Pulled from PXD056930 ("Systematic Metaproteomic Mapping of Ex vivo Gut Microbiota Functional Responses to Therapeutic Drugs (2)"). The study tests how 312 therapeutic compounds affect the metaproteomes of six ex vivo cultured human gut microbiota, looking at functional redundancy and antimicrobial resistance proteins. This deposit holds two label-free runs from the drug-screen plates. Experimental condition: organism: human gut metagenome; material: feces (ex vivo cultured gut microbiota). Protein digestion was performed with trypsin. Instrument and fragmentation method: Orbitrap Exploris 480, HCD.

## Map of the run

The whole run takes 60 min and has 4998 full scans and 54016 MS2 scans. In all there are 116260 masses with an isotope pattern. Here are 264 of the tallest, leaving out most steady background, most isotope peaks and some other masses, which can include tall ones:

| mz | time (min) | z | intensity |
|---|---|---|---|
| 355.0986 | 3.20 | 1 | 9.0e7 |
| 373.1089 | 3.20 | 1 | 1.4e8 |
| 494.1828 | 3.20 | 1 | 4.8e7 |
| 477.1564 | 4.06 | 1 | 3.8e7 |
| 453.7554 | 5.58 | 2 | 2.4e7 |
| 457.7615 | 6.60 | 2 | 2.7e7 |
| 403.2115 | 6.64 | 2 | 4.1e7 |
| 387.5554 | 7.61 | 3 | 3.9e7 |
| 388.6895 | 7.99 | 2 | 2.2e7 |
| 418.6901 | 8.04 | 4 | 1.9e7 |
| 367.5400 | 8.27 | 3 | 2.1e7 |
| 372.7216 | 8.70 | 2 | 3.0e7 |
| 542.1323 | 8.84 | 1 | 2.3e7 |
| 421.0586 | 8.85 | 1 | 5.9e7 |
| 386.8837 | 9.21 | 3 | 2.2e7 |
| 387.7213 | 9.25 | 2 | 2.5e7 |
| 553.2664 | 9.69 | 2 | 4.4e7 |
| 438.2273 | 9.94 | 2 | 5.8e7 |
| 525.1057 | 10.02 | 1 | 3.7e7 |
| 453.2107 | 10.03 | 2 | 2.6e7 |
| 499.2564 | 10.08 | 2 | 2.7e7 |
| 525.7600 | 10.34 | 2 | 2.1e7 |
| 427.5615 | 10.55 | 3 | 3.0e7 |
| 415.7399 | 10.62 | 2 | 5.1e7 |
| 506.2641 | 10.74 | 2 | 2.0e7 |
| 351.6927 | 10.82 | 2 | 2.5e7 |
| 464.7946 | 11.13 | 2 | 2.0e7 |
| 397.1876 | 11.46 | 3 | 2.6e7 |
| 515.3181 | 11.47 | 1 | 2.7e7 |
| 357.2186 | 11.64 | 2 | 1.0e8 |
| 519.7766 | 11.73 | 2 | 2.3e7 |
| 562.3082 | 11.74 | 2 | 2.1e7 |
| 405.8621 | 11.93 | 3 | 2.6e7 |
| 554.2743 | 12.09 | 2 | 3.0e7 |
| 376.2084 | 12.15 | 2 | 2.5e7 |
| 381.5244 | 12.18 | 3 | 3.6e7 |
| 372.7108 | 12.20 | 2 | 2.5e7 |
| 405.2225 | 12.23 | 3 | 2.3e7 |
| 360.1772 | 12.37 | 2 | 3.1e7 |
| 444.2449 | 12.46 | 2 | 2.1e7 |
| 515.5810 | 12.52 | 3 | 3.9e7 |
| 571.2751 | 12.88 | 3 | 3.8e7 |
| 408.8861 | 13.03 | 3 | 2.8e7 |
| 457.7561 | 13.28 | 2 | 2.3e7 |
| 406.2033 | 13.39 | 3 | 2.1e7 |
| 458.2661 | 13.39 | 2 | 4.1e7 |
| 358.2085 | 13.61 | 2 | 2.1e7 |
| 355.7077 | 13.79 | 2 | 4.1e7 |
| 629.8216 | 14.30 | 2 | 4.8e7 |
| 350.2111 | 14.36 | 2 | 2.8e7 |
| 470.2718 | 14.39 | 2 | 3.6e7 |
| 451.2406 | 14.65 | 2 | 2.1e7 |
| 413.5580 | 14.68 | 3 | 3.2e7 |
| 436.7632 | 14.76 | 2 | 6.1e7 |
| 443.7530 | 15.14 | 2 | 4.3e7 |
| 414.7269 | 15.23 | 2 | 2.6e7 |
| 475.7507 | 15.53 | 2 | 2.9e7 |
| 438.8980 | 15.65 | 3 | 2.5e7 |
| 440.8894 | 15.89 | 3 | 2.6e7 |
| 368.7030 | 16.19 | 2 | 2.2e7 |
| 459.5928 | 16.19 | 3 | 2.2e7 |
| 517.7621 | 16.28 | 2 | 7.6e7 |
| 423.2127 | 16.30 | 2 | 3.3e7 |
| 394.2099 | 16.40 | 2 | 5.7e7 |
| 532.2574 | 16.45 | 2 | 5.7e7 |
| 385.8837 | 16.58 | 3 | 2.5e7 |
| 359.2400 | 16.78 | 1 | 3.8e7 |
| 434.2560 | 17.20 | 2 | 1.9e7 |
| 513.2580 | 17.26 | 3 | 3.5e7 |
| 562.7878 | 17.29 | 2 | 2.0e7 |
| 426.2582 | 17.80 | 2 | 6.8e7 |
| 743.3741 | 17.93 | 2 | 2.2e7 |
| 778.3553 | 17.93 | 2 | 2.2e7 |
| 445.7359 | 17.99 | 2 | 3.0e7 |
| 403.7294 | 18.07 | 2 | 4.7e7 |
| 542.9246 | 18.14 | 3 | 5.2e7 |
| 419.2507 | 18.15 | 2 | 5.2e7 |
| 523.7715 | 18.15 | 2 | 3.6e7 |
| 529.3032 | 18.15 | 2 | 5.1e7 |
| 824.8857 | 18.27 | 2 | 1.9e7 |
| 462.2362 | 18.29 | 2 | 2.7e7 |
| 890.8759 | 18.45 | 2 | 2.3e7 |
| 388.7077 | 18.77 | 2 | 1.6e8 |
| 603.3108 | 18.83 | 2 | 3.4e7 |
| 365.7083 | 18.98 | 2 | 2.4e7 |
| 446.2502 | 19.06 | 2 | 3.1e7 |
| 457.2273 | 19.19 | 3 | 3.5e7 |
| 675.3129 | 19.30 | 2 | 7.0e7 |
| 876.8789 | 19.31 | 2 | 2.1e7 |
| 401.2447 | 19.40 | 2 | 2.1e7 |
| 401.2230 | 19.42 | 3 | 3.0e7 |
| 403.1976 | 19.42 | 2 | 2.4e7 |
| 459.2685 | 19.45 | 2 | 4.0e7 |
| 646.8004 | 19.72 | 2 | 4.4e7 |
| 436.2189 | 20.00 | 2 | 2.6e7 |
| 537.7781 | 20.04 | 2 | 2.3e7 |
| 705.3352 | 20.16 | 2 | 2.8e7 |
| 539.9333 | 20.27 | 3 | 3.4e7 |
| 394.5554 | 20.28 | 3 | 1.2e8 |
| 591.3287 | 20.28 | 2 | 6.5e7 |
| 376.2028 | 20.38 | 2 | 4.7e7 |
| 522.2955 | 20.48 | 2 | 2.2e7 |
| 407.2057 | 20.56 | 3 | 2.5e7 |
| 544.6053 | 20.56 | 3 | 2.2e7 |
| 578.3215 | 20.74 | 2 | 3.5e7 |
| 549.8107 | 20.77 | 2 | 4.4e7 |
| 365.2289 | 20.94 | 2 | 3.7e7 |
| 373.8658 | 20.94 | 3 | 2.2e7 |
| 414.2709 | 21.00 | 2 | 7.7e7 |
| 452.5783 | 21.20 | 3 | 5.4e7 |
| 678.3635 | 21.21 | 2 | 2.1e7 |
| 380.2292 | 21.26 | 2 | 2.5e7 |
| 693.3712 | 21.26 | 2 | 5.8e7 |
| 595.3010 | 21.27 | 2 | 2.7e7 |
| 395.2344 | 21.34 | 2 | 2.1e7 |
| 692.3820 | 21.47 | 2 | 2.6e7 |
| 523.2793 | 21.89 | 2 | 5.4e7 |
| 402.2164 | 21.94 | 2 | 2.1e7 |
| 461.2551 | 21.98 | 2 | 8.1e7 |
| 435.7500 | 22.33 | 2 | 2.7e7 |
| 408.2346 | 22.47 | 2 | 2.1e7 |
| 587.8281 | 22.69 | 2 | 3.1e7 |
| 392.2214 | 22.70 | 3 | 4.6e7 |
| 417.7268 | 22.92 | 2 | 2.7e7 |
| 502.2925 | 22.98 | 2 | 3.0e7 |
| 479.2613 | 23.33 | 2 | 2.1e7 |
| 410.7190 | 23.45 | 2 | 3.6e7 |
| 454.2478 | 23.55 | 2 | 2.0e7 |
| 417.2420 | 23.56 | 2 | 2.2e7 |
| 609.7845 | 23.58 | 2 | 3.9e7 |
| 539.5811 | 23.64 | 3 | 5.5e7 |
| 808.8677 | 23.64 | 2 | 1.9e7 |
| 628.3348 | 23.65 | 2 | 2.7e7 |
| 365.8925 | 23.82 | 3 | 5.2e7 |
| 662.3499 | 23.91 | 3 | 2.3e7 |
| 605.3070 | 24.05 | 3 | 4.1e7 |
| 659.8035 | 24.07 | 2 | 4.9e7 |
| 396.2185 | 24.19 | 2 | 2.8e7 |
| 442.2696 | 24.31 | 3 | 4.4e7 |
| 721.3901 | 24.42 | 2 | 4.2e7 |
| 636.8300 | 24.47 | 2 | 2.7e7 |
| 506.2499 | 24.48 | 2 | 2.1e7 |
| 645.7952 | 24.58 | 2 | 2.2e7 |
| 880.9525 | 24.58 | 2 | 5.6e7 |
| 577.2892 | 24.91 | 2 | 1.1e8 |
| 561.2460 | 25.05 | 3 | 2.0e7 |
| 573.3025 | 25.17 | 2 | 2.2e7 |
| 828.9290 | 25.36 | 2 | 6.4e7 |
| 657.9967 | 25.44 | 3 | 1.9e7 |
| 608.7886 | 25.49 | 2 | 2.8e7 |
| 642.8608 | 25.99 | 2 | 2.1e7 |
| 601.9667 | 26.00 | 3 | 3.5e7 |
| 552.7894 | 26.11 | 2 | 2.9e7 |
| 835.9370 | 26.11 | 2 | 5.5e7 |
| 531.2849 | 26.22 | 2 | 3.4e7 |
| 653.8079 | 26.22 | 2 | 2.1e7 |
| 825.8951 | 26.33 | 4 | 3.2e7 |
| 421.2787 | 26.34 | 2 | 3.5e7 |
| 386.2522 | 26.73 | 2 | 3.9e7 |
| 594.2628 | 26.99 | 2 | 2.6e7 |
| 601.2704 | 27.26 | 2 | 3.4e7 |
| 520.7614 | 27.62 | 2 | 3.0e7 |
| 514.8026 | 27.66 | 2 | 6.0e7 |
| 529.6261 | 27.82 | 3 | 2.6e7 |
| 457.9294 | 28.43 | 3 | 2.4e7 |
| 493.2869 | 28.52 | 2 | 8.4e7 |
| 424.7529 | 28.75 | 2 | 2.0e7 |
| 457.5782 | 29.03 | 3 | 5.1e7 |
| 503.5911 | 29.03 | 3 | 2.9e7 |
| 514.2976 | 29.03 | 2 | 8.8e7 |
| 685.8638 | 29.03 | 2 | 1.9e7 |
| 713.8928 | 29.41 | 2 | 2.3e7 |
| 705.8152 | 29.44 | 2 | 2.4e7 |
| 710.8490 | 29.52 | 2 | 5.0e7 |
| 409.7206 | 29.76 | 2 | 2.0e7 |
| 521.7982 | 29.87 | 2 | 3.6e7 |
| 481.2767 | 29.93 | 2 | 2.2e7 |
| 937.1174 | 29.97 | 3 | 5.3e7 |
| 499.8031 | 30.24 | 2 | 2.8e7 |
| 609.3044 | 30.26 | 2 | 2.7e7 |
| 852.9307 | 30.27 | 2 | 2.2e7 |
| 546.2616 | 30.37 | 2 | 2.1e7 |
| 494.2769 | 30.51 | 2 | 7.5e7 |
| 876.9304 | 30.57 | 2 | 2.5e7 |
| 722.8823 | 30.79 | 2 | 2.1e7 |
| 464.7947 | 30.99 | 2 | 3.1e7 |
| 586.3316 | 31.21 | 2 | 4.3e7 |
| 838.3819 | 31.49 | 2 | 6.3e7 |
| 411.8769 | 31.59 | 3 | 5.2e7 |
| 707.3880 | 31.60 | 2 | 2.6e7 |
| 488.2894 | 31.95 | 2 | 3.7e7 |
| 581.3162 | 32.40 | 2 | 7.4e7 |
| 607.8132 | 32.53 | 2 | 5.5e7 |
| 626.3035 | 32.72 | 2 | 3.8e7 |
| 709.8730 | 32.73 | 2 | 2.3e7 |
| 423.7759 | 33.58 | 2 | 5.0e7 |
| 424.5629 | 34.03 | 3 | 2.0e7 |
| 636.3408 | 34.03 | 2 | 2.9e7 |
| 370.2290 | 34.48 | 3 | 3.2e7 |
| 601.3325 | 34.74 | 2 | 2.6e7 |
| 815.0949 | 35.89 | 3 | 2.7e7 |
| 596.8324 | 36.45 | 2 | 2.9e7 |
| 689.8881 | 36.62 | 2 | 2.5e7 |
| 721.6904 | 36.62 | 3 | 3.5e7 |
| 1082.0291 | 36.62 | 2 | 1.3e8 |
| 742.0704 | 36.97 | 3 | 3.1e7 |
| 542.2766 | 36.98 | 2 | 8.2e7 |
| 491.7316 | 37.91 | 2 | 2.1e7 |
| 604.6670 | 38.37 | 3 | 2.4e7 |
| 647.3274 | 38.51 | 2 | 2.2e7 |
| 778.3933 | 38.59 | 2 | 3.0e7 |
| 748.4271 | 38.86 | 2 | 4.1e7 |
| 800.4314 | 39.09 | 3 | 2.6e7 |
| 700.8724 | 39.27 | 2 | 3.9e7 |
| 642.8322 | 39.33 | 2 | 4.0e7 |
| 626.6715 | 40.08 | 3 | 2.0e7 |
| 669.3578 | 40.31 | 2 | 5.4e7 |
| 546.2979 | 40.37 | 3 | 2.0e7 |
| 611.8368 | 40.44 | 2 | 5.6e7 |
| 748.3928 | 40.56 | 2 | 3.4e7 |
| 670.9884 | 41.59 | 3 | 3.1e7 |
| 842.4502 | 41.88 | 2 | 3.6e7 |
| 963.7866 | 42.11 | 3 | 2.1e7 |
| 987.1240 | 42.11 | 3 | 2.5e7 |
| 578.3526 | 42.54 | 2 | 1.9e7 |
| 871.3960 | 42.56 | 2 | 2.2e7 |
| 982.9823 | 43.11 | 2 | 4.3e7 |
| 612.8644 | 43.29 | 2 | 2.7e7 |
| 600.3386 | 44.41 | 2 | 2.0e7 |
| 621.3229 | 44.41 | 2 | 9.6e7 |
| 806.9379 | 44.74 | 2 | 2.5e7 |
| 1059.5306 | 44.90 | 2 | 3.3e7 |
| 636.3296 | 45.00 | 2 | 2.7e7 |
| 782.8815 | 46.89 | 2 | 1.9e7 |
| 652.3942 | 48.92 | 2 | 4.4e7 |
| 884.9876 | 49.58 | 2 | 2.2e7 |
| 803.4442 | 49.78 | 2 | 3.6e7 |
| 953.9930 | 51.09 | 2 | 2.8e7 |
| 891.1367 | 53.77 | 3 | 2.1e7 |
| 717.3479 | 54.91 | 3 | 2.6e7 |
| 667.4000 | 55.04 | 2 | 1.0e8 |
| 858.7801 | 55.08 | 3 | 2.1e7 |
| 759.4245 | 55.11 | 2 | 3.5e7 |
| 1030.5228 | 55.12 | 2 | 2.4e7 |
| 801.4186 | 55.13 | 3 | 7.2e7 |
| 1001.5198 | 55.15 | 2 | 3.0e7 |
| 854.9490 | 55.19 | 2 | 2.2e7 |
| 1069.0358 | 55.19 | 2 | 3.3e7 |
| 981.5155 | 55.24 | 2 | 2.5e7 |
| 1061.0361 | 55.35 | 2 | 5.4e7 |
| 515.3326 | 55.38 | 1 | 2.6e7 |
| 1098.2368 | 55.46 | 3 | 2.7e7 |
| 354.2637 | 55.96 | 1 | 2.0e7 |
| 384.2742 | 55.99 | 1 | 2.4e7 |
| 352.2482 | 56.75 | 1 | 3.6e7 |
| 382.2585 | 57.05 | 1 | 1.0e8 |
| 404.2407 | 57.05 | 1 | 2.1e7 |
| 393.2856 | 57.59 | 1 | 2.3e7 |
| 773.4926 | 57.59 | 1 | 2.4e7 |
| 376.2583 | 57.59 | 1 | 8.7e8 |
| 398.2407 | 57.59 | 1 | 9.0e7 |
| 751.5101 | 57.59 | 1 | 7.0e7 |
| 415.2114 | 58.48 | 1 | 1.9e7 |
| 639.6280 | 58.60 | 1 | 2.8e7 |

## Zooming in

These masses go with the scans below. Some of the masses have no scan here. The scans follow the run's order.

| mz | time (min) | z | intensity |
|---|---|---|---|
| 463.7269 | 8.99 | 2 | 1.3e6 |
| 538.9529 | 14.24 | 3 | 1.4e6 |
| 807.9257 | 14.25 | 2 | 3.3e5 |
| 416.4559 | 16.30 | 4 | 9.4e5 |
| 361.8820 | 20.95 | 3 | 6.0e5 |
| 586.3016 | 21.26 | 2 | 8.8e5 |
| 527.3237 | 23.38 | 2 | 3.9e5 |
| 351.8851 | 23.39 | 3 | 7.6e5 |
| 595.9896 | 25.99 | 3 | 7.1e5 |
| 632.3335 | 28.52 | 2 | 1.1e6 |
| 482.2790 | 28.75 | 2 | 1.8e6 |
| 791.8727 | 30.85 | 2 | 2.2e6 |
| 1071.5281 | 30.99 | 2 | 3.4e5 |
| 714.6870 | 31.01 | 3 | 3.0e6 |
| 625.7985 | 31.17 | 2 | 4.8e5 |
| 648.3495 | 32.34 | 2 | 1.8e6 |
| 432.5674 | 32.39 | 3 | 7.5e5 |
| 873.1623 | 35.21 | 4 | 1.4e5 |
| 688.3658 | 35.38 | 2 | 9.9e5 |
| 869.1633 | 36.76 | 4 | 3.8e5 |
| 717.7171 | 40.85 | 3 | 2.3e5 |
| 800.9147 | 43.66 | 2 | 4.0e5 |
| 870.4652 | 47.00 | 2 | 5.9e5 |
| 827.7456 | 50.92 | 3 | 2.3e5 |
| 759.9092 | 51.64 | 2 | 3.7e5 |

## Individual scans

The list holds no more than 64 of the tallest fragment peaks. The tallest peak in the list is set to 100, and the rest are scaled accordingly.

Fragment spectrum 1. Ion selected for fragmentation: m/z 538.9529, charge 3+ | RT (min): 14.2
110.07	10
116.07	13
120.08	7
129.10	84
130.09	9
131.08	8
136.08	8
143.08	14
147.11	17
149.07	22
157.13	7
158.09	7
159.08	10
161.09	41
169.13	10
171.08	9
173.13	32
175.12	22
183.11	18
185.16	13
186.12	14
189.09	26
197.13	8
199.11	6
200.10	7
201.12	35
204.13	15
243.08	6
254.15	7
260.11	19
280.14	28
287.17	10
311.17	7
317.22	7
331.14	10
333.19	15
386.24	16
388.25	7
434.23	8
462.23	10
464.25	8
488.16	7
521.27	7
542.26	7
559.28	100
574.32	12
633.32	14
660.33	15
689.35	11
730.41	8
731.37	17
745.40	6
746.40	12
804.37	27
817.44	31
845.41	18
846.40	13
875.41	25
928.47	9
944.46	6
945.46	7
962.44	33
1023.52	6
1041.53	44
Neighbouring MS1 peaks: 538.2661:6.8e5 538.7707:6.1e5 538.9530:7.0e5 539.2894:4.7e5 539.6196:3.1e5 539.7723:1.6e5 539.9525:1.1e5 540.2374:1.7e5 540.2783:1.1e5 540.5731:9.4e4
Candidates:
1) TSTGKVPVNATPESAR	99%
Marked peaks:
158.09,y1-17
161.09,a2
171.08,b2-18
175.12,y1
189.09,b2
280.14,y5(2+)
287.17,int TGK
311.17,int PVN
333.19,y3
386.24,int TGKV
462.23,y4
521.27,y10(2+)
559.28,y5
574.32,b6
633.32,b13-17(2+)
660.33,y6
731.37,y7
845.41,y8
1023.52,y10-18
1041.53,y10

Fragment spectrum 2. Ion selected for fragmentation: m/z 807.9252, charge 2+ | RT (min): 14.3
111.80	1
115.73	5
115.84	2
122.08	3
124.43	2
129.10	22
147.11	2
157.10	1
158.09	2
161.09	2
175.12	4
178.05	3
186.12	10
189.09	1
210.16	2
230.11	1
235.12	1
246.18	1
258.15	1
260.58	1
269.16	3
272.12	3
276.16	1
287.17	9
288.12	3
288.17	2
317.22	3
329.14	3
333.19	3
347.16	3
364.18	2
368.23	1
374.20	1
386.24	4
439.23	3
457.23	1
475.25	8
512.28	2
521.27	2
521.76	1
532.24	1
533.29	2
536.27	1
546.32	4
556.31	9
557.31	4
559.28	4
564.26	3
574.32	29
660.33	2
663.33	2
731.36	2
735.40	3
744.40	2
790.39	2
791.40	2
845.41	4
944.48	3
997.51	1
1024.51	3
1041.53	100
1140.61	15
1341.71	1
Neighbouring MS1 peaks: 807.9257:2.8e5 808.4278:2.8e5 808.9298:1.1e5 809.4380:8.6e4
Same neutral mass as scan 1, at another charge and at about the same time. The peaks in common include scan 1's y1, y3, y5, y6, y7, y8, y10 and y10(2+).
Candidates:
1) TSTGKVPVNATPESAR	99%
Marked peaks:
158.09,y1-17
161.09,a2
175.12,y1
186.12,int GK
189.09,b2
269.16,int TGK-18
272.12,b3-18
287.17,int TGK
288.12,int ESA
329.14,b4-18
333.19,y3
347.16,b4
374.20,int STGK
386.24,int TGKV
457.23,b5-18
475.25,b5
521.27,y10(2+)
546.32,a6
556.31,b6-18
559.28,y5
574.32,b6
660.33,y6
731.36,y7
845.41,y8
944.48,y9
1024.51,y10-17
1041.53,y10
1140.61,y11

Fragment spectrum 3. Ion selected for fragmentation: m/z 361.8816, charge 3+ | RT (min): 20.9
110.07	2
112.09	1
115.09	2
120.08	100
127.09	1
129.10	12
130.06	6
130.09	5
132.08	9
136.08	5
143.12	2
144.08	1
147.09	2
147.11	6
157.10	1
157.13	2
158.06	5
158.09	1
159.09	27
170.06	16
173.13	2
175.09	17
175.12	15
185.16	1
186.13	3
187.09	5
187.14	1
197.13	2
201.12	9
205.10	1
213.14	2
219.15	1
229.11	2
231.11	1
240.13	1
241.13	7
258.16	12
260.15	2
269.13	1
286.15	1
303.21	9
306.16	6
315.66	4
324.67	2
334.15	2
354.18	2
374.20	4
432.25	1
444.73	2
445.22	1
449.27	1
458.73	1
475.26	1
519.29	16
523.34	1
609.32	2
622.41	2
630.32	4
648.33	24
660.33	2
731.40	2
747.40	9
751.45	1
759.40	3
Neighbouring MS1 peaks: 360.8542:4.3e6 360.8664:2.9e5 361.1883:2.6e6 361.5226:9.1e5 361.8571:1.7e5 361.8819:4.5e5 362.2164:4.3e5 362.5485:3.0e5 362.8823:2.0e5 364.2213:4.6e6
Candidates:
1) WVVRPAVEK	45%
Marked peaks:
112.09,imm. R-17
129.10,y1-18
130.09,y1-17
147.11,y1
159.09,imm. W
258.16,a2
286.15,b2
449.27,y8(2+)

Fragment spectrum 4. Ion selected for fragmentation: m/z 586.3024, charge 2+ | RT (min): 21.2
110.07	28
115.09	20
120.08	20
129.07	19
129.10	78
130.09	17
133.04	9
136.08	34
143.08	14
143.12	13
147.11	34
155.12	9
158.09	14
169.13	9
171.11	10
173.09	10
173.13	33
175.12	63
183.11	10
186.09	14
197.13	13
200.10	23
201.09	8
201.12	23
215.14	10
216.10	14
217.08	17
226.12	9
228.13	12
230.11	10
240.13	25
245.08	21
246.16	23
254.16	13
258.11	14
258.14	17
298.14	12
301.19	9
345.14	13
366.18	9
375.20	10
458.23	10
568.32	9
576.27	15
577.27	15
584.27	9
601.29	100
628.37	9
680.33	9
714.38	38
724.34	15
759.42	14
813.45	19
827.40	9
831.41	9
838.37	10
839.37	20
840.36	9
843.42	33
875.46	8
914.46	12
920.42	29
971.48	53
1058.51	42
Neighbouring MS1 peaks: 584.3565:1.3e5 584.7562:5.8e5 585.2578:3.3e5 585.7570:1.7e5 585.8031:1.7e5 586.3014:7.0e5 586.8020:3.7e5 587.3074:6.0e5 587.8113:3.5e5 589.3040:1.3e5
Candidates:
1) LSGAELPEAER	99%
Marked peaks:
158.09,y1-17
173.13,a2
175.12,y1
183.11,b2-18
201.12,b2
216.10,int SGA
240.13,b3-18
258.11,int GAE
258.14,b3
298.14,int PEA
345.14,int SGAE
375.20,y3
458.23,b5
584.27,y5-17
601.29,y5
714.38,y6
843.42,y7
914.46,y8
971.48,y9
1058.51,y10

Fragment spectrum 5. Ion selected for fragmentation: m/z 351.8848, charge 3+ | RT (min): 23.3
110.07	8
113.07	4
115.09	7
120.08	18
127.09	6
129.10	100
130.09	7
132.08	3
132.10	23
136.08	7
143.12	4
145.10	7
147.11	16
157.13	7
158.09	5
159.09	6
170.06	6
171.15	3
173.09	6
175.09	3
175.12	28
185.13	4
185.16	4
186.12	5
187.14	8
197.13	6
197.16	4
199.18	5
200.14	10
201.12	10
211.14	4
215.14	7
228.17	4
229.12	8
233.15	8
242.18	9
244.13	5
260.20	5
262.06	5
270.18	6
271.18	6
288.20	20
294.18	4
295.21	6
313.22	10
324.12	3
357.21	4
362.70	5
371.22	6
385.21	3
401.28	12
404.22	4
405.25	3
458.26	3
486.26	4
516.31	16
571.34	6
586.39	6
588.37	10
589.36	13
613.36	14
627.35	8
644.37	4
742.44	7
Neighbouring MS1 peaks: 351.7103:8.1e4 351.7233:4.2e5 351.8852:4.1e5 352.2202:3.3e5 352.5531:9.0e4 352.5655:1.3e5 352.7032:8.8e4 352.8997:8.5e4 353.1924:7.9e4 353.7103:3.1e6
Candidates:
1) AKLPQDIIR	99%
Marked peaks:
158.09,y1-17
175.12,y1
197.13,b4-17(2+)
200.14,b2
271.18,y2-17
288.20,y2
295.21,b3-18
313.22,b3
362.70,y6-17(2+)
371.22,y6(2+)
401.28,y3
516.31,y4
627.35,y5-17
644.37,y5

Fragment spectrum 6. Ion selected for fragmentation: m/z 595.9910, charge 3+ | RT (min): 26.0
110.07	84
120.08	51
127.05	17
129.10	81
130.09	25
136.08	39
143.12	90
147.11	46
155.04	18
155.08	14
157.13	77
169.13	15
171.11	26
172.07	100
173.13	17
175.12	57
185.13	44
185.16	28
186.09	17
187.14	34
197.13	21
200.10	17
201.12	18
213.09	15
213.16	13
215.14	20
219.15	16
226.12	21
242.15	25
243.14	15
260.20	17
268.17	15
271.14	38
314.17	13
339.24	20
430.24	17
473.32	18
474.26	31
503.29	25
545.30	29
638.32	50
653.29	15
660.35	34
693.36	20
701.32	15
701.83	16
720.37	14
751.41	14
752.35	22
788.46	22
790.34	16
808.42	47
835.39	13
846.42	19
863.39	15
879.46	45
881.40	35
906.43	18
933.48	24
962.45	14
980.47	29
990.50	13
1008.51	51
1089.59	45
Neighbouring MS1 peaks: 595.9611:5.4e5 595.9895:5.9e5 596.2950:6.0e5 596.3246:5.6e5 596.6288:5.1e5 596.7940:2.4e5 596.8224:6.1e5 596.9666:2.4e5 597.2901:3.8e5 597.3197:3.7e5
Candidates:
1) GNVIQANPGFKPSSEIK	90%
Marked peaks:
120.08,imm. F
129.10,y1-18
130.09,y1-17
147.11,y1
155.04,b2-17
172.07,b2
243.14,a3
260.20,y2
271.14,b3
545.30,y10(2+)
660.35,y6
693.36,y13-17(2+)
1089.59,y10

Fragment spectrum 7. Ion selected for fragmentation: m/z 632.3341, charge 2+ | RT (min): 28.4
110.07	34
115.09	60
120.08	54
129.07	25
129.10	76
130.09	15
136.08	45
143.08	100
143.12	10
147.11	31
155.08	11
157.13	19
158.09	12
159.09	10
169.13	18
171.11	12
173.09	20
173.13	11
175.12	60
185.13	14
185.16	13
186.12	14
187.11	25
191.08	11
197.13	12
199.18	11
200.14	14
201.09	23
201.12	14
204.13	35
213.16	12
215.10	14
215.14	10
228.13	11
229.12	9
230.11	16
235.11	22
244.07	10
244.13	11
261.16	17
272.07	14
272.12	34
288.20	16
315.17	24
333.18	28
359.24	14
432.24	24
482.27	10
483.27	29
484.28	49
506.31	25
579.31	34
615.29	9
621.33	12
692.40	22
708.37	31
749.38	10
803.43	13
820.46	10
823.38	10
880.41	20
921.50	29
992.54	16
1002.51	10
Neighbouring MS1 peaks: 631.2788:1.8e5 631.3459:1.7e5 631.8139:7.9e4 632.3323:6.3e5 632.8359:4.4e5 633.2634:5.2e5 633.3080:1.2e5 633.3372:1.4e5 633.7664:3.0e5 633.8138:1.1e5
Candidates:
1) AAEATQLFVEGK	99%
Marked peaks:
115.09,a2
120.08,imm. F
129.10,y1-18
130.09,y1-17
143.08,b2
147.11,y1
186.12,y2-18
187.11,y2-17
204.13,y2
244.13,a3
272.12,b3
315.17,y3-18
333.18,y3
432.24,y4
579.31,y5
692.40,y6
803.43,y7-17
820.46,y7
921.50,y8
992.54,y9

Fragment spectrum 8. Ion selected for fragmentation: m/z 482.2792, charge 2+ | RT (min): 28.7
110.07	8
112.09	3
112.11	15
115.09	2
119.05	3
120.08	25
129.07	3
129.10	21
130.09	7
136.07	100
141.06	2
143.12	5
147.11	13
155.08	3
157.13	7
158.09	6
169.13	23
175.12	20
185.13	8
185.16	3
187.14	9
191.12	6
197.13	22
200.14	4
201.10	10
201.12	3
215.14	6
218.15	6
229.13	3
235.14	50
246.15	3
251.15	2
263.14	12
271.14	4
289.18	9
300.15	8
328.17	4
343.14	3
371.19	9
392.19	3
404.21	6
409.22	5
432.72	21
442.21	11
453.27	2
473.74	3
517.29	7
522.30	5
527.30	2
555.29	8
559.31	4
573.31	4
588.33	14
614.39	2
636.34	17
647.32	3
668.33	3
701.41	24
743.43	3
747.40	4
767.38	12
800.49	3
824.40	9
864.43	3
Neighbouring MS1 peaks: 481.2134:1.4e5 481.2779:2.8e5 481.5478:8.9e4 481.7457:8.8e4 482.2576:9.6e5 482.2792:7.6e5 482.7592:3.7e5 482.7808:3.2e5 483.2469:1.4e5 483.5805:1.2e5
Candidates:
1) YVIALDAAK	99%
Marked peaks:
129.10,y1-18
130.09,y1-17
136.07,imm. Y
147.11,y1
157.13,int IA-28
185.13,int IA
200.14,y2-18
201.12,y2-17
218.15,y2
235.14,a2
263.14,b2
289.18,y3
300.15,int ALD
371.19,int ALDA
404.21,y4
517.29,y5
588.33,y6
701.41,y7

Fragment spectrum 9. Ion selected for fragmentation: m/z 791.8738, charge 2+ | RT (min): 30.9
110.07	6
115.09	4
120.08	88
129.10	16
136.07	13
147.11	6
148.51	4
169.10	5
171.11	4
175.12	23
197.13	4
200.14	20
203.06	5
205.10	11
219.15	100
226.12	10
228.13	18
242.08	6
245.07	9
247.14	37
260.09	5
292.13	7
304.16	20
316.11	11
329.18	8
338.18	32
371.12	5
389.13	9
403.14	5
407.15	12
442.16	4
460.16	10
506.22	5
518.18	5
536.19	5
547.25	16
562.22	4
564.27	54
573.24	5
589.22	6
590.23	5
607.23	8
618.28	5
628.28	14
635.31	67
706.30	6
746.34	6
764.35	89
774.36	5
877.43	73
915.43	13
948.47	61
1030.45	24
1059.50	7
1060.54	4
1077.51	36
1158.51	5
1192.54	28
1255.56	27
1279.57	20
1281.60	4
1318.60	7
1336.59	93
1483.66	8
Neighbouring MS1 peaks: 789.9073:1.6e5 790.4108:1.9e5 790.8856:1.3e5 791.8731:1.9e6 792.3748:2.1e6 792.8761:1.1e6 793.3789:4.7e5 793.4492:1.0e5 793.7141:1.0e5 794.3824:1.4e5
Candidates:
1) VFGSDEAIEAPEYR	99%
Marked peaks:
120.08,imm. F
136.07,imm. Y
169.10,int AP
175.12,y1
203.06,int SD
205.10,int FG
219.15,a2
242.08,int GSD-18
245.07,int DE
247.14,b2
260.09,int GSD
292.13,int FGS
304.16,b3
316.11,int DEA
338.18,y2
403.14,int SDEA
407.15,int FGSD
506.22,b5
547.25,y4-17
564.27,y4
618.28,y5-17
635.31,y5
706.30,b7
746.34,y6-18
764.35,y6
877.43,y7
948.47,y8
1059.50,y9-18
1077.51,y9
1192.54,y10
1279.57,y11
1336.59,y12
1483.66,y13

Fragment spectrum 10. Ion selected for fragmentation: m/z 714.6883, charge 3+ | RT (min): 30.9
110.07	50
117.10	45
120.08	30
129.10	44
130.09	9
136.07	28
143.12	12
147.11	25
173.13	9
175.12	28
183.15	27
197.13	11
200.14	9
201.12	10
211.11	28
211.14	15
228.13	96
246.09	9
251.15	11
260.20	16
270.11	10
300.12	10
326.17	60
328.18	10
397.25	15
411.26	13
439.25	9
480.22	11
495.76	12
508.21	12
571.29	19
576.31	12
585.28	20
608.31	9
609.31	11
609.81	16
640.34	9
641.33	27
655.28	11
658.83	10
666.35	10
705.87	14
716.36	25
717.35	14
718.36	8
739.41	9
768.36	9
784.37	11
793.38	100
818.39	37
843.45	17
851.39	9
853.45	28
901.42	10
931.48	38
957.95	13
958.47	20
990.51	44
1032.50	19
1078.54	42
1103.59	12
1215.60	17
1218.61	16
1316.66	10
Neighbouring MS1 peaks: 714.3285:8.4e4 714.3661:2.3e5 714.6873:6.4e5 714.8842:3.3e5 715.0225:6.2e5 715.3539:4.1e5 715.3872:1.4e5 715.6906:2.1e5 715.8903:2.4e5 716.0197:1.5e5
Candidates:
1) VQITDPGDTHFITGEQVER	99%
Marked peaks:
110.07,imm. H
120.08,imm. F
175.12,y1
200.14,a2
211.11,b2-17
228.13,b2
270.11,int DPG
508.21,int PGDTH
608.31,y10(2+)
655.28,int PGDTHF
658.83,y11(2+)
717.35,y6
784.37,y14-18(2+)
793.38,y14(2+)
818.39,y7
901.42,y16(2+)
931.48,y8
957.95,y17(2+)
1078.54,y9
1215.60,y10
1316.66,y11

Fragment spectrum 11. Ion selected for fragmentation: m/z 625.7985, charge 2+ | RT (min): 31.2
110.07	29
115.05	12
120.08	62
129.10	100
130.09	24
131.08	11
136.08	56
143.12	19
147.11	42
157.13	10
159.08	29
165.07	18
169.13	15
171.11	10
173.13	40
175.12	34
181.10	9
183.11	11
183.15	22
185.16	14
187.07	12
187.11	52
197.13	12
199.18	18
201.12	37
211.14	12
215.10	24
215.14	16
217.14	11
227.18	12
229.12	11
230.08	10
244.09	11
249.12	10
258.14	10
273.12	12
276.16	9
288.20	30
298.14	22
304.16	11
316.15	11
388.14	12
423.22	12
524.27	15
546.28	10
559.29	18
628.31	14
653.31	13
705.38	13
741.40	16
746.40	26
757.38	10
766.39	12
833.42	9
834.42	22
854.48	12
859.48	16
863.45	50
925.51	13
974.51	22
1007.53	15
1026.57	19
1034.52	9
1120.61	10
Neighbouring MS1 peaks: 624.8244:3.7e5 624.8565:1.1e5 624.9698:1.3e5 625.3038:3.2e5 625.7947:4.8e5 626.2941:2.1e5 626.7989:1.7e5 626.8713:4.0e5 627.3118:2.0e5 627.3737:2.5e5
Candidates:
1) TGNDPLETFEK	99%
Marked peaks:
120.08,imm. F
129.10,y1-18
130.09,y1-17
131.08,a2
147.11,y1
159.08,b2
258.14,y2-18
273.12,b3
276.16,y2
388.14,b4
423.22,y3
524.27,y4
653.31,y5
766.39,y6
863.45,y7

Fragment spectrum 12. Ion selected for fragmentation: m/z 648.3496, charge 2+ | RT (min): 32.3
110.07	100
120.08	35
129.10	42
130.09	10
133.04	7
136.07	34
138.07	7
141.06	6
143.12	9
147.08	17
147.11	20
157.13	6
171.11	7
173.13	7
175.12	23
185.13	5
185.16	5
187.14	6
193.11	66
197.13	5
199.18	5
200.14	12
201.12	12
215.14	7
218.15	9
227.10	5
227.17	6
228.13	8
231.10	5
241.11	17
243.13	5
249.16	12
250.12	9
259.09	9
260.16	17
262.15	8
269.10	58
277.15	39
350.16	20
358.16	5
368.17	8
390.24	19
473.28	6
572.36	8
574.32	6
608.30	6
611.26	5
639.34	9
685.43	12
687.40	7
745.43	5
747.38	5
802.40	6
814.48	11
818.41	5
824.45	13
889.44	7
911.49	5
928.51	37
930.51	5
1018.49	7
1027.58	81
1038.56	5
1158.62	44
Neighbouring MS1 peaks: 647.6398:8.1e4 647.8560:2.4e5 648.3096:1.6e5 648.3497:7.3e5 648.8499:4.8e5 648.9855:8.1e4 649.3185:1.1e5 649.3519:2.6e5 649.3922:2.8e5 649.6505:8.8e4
Candidates:
1) HMVNELVANLR	99%
Marked peaks:
110.07,imm. H
143.12,int VA-28
171.11,int VA
175.12,y1
200.14,int NL-28
215.14,int EL-28
228.13,int NL
241.11,a2
243.13,int EL
269.10,b2
350.16,b3-18
368.17,b3
473.28,y4
611.26,b5
639.34,prec-18(2+)
685.43,y6
814.48,y7
911.49,y8-17
928.51,y8
1027.58,y9
1158.62,y10

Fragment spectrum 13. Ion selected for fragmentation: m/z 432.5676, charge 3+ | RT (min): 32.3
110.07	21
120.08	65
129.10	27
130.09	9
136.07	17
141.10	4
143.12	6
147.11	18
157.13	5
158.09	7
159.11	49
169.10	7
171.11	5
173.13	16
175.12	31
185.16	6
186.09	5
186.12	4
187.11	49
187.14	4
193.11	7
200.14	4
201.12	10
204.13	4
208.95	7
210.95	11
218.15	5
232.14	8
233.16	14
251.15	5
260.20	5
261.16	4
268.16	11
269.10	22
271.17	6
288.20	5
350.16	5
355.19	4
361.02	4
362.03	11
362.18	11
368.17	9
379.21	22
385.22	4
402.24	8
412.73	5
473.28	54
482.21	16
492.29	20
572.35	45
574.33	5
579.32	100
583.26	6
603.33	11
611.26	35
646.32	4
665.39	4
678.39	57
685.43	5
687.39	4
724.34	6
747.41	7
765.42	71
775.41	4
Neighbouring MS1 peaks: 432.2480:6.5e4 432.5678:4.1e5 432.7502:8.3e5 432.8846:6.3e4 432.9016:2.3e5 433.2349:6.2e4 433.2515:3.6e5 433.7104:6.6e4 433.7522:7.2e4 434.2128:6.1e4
Same neutral mass as scan 12, in a different charge state and at about the same time. The peaks in common include scan 12's b2, b3, b5, y1, y4 and y6.
Candidates:
1) HMVNELVANLR	99%
Marked peaks:
110.07,imm. H
158.09,y1-17
175.12,y1
269.10,b2
271.17,y2-17
288.20,y2
350.16,b3-18
368.17,b3
385.22,y3-17
402.24,y3
473.28,y4
482.21,b4
572.35,y5
583.26,a5
611.26,b5
685.43,y6
724.34,b6
Probable second peptide in the scan: VSVSIFGR (2+, m/z 432.75): b2 187.11, y2 232.14, y3 379.21, y4 492.29, y5 579.32, y6 678.39, y7 765.42

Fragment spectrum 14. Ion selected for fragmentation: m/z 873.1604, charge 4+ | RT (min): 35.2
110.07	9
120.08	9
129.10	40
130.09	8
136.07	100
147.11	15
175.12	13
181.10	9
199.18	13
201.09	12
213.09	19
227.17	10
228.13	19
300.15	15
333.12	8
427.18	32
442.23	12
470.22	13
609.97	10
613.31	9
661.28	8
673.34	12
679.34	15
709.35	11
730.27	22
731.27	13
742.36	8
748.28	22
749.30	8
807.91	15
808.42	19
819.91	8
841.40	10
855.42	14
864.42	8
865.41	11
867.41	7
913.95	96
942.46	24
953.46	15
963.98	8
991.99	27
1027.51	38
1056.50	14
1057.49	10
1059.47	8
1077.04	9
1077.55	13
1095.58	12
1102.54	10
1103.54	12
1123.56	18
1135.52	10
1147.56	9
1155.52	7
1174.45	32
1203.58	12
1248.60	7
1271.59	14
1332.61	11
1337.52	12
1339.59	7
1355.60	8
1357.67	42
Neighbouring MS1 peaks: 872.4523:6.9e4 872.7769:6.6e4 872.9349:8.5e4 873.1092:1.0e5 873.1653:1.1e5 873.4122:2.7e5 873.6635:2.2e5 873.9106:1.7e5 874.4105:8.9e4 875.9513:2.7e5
Candidates:
1) NAM(+15.99)ADGTAPDVDYVAGVPDSGLPHGIGYANESGKK	90%
Marked peaks:
110.07,imm. H
129.10,y1-18
130.09,y1-17
136.07,imm. Y
147.11,y1
213.09,int PD
228.13,int VAG
333.12,b3
427.18,int PDVD
470.22,int PDSGL
679.34,y13(2+)
730.27,b8-18
731.27,b8-17
748.28,b8
807.91,y16(2+)
865.41,y17(2+)
913.95,y18(2+)
953.46,y9
991.99,y20(2+)
1027.51,y21(2+)
1077.04,y22(2+)
1077.55,y22(2+) iso1
1123.56,y11
1174.45,b12
1337.52,b13
1357.67,y13

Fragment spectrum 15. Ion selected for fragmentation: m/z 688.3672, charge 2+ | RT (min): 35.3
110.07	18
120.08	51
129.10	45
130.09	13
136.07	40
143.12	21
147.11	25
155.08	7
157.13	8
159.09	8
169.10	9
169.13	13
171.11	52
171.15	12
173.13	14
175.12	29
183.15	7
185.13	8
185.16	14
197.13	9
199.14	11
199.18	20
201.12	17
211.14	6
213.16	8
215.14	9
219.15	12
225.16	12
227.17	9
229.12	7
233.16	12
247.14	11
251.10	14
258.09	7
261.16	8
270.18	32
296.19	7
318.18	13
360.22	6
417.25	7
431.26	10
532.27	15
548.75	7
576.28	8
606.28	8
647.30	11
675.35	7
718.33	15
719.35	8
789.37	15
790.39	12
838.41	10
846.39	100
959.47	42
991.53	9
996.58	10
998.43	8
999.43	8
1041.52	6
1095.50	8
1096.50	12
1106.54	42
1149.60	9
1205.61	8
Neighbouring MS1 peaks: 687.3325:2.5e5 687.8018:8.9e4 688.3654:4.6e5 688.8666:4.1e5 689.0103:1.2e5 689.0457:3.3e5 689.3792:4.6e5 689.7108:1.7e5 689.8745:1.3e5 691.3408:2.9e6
Candidates:
1) VAVFLGAADEVER	99%
Marked peaks:
120.08,imm. F
143.12,a2
171.11,b2
175.12,y1
201.12,int EV-28
219.15,int VF-28
229.12,int EV
233.16,int FL-28
247.14,int VF
261.16,int FL
270.18,b3
318.18,int AVF
360.22,int VFL
417.25,b4
431.26,int AVFL
532.27,y4
647.30,y5
718.33,y6
789.37,y7
846.39,y8
959.47,y9
1106.54,y10
1205.61,y11
Probable second peptide in the scan: DYPC(+57.02)YVTGWGR (2+, m/z 687.30): y5 576.28, y6 675.35, y7 838.41, y9 1095.50

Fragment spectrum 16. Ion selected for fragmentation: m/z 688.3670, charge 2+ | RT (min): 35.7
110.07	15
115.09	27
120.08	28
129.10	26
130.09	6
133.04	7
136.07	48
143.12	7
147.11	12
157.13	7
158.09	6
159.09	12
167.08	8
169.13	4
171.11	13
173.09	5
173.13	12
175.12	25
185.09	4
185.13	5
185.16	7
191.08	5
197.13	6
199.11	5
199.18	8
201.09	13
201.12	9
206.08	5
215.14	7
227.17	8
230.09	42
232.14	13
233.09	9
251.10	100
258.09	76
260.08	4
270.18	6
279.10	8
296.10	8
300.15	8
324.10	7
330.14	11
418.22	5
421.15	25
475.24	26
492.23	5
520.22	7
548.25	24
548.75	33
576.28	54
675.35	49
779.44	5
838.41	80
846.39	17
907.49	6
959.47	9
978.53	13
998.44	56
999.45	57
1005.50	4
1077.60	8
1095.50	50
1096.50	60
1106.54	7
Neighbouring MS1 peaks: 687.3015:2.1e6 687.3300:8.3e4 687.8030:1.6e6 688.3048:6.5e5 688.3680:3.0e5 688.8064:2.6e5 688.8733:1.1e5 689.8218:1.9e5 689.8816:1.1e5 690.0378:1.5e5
Same precursor as scan 15 and at about the same time. Shared peaks include scan 15's b2, b3, y1, y8, y9 and y10.
Candidates:
1) VAVFLGAADEVER	90%
Marked peaks:
120.08,imm. F
143.12,a2
158.09,y1-17
171.11,b2
175.12,y1
270.18,b3
846.39,y8
959.47,y9
1106.54,y10
Probable second peptide in the scan: DYPC(+57.02)YVTGWGR (2+, m/z 687.30): y2 232.14, b2 279.10, y3 418.22, y4 475.24, y5 576.28, y6 675.35, y7 838.41, y8 998.44, y9 1095.50

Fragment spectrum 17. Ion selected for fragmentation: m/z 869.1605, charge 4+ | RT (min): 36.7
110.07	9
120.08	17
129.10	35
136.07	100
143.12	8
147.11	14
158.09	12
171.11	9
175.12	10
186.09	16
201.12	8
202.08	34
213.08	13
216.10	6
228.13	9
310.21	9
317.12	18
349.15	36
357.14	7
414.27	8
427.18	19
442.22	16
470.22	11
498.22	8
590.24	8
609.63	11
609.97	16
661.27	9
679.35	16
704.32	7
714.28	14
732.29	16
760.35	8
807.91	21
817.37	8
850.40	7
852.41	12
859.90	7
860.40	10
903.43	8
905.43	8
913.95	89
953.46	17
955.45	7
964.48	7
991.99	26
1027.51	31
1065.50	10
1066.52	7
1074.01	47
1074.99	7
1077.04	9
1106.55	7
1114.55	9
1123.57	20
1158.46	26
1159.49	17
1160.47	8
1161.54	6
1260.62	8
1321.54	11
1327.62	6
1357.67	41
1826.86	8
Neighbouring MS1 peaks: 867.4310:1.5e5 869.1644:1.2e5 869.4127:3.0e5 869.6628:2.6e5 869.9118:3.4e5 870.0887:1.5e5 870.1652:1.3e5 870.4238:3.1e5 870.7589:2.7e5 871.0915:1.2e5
Against scan 14, the neutral mass is about 16.00 Da lighter. The peaks in common include that scan's y11, y13, y13(2+), y16(2+), y18(2+), y20(2+), y21(2+) and y22(2+). Moved by the same mass: that scan's b3 to 317.12, b8 to 732.29, b12 to 1158.46, b13 to 1321.54.
Candidates:
1) NAMADGTAPDVDYVAGVPDSGLPHGIGYANESGKK	90%
Marked peaks:
110.07,imm. H
129.10,y1-18
136.07,imm. Y
143.12,int VA-28
147.11,y1
158.09,a2
171.11,int VA
186.09,b2
213.08,int PD
228.13,int VAG
317.12,b3
349.15,int YAN
357.14,int PDSG
427.18,int PDVD
470.22,int PDSGL
609.63,y18(3+)
609.97,y18(3+) iso1
679.35,y13(2+)
714.28,b8-18
732.29,b8
807.91,y16(2+)
905.43,y18-17(2+)
913.95,y18(2+)
953.46,y9
991.99,y20(2+)
1027.51,y21(2+)
1077.04,y22(2+)
1106.55,y11-17
1123.57,y11
1158.46,b12
1260.62,y12
1321.54,b13
1357.67,y13

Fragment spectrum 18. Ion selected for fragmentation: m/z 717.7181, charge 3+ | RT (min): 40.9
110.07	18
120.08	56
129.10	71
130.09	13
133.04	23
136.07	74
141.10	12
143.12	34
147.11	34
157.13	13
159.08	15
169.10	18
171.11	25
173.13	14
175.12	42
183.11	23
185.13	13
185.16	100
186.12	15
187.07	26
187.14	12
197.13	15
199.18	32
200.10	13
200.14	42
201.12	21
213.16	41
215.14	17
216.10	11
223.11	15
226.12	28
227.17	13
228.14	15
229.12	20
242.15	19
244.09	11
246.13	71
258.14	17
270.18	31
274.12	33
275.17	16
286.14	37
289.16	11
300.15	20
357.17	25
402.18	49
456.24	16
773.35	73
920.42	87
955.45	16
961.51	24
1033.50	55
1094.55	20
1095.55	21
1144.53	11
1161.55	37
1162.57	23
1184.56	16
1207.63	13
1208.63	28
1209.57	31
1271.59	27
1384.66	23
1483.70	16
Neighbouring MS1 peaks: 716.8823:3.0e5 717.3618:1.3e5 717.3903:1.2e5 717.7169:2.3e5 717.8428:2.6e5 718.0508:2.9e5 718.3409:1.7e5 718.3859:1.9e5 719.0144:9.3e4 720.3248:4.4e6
Candidates:
1) IVGIDAVVLSTQHAEDIDQK	90%
Marked peaks:
110.07,imm. H
129.10,y1-18
130.09,y1-17
147.11,y1
185.16,a2
213.16,b2
258.14,y2-17
270.18,b3
275.17,y2
955.45,y8
1271.59,y11
1384.66,y12

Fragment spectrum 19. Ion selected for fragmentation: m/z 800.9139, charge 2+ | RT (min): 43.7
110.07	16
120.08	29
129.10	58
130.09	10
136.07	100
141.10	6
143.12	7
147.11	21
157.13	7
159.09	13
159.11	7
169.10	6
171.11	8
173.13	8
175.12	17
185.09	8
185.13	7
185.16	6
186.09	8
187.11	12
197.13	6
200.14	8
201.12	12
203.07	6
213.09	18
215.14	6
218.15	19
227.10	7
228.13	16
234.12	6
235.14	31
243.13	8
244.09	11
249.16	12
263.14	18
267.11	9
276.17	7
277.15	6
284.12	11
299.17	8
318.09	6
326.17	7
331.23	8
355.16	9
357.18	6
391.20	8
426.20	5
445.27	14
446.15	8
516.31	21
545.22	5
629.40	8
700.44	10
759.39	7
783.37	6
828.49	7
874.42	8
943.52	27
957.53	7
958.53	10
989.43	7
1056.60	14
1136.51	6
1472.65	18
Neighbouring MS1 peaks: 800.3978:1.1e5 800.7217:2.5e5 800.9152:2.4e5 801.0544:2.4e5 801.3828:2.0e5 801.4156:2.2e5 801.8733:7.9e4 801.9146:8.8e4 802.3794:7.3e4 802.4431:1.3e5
Candidates:
1) VSDDQLDQAIANIAK	99%
Marked peaks:
129.10,y1-18
130.09,y1-17
147.11,y1
159.11,a2
169.10,b2-18
187.11,b2
200.14,y2-18
201.12,y2-17
218.15,y2
284.12,b3-18
299.17,int IAN
318.09,int SDD
331.23,y3
357.18,int DQL
445.27,y4
446.15,int SDDQ
516.31,y5
545.22,b5
629.40,y6
828.49,y8
943.52,y9
1056.60,y10

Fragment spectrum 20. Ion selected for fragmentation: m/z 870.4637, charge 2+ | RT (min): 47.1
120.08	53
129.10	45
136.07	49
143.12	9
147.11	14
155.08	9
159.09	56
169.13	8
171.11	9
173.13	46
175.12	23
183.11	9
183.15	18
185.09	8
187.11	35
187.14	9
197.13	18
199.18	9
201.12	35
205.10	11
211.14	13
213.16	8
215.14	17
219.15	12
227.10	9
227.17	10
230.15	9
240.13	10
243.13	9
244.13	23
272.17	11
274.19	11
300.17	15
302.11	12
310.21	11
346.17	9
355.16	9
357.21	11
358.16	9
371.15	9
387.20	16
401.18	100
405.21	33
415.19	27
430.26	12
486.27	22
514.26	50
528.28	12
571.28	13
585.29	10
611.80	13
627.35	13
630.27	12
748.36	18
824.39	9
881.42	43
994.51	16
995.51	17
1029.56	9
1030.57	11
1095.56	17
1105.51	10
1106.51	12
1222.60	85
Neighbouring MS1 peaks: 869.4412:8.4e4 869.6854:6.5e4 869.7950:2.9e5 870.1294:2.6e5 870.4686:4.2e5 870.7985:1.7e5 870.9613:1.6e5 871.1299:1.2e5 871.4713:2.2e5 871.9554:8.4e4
Candidates:
1) SIFGIPEQQFYSPVK	90%
Marked peaks:
120.08,imm. F
129.10,y1-18
136.07,imm. Y
147.11,y1
173.13,a2
183.11,b2-18
201.12,b2
355.16,int PEQ
387.20,b4-18
405.21,b4
430.26,y4
611.80,y10(2+)
1222.60,y10

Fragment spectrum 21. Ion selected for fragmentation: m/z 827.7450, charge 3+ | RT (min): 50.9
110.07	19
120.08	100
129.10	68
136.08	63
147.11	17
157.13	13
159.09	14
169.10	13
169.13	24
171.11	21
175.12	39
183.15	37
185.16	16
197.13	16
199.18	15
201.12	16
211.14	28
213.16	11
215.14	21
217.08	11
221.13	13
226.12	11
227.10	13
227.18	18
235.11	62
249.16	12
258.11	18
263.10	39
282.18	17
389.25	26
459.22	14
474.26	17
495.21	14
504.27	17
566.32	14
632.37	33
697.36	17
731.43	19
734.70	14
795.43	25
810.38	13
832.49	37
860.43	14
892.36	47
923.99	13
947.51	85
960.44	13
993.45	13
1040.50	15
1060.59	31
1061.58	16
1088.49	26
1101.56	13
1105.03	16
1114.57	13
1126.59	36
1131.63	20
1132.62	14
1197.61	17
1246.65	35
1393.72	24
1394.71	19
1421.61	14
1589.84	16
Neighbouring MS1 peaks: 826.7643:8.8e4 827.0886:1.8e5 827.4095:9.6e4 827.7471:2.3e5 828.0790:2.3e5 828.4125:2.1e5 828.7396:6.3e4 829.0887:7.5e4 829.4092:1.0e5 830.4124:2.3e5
Candidates:
1) DFQEDKEPVFDAIDTVKDTLR	99%
Marked peaks:
120.08,imm. F
169.13,int PV-28
175.12,y1
197.13,int PV
201.12,int TV
215.14,int TL
217.08,int DT
227.10,int EP
235.11,a2
258.11,int QE
263.10,b2
389.25,y3
459.22,int PVFD
474.26,y8(2+)
495.21,b8(2+)
504.27,y4
566.32,y10(2+)
632.37,y5
697.36,y12(2+)
731.43,y6
795.43,y14(2+)
832.49,y7
892.36,b7
923.99,y16(2+)
947.51,y8
1060.59,y9
1088.49,b9
1101.56,y19-17(2+)
1131.63,y10
1246.65,y11
1393.72,y12
1421.61,b12
1589.84,y14

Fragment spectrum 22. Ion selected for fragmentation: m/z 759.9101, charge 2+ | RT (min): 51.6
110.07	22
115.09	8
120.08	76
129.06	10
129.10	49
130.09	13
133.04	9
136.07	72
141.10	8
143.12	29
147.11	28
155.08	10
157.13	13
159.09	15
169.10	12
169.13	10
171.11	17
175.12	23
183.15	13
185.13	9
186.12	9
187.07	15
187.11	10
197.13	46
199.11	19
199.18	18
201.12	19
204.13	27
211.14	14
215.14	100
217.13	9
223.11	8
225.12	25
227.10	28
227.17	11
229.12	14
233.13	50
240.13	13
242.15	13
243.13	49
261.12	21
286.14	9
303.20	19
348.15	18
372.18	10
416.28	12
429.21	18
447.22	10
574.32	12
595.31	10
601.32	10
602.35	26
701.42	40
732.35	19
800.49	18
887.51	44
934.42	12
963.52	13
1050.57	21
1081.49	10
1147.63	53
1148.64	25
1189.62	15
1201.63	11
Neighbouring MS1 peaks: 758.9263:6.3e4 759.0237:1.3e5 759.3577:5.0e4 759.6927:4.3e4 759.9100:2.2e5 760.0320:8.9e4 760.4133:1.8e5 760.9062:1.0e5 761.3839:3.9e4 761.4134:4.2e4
Candidates:
1) EIEPYSVVADIVGK	99%
Marked peaks:
129.10,y1-18
130.09,y1-17
136.07,imm. Y
143.12,int VA-28
147.11,y1
171.11,int VA
186.12,y2-18
187.07,int AD
187.11,y2-17
199.11,int EP-28
201.12,int DI-28
204.13,y2
215.14,a2
225.12,b2-18
227.10,int EP
229.12,int DI
233.13,int PY-28
243.13,b2
261.12,int PY
286.14,int VAD
303.20,y3
348.15,int PYS
372.18,b3
416.28,y4
447.22,int PYSV
574.32,y11(2+)
602.35,y6
701.42,y7
800.49,y8
887.51,y9
1050.57,y10
1147.63,y11

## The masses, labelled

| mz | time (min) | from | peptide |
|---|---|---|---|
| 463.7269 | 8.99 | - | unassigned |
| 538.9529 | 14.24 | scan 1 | TSTGKVPVNATPESAR |
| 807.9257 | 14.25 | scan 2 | TSTGKVPVNATPESAR |
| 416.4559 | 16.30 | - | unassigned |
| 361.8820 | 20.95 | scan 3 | WVVRPAVEK (only a guess) |
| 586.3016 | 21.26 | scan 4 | LSGAELPEAER |
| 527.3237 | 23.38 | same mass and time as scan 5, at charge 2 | AKLPQDIIR |
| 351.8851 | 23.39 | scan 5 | AKLPQDIIR |
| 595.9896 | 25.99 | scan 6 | GNVIQANPGFKPSSEIK |
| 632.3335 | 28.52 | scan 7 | AAEATQLFVEGK |
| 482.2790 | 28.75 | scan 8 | YVIALDAAK |
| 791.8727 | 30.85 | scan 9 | VFGSDEAIEAPEYR |
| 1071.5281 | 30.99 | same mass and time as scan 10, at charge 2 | VQITDPGDTHFITGEQVER |
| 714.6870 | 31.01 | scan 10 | VQITDPGDTHFITGEQVER |
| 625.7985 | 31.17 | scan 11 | TGNDPLETFEK |
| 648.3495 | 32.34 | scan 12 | HMVNELVANLR |
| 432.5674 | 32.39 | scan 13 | HMVNELVANLR |
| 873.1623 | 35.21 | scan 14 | NAM(+15.99)ADGTAPDVDYVAGVPDSGLPHGIGYANESGKK |
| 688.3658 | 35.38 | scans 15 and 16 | VAVFLGAADEVER |
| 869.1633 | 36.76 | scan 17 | NAMADGTAPDVDYVAGVPDSGLPHGIGYANESGKK |
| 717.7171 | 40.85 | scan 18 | IVGIDAVVLSTQHAEDIDQK |
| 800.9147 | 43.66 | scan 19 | VSDDQLDQAIANIAK |
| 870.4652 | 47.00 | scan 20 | SIFGIPEQQFYSPVK |
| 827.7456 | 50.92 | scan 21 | DFQEDKEPVFDAIDTVKDTLR |
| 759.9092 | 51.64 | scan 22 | EIEPYSVVADIVGK |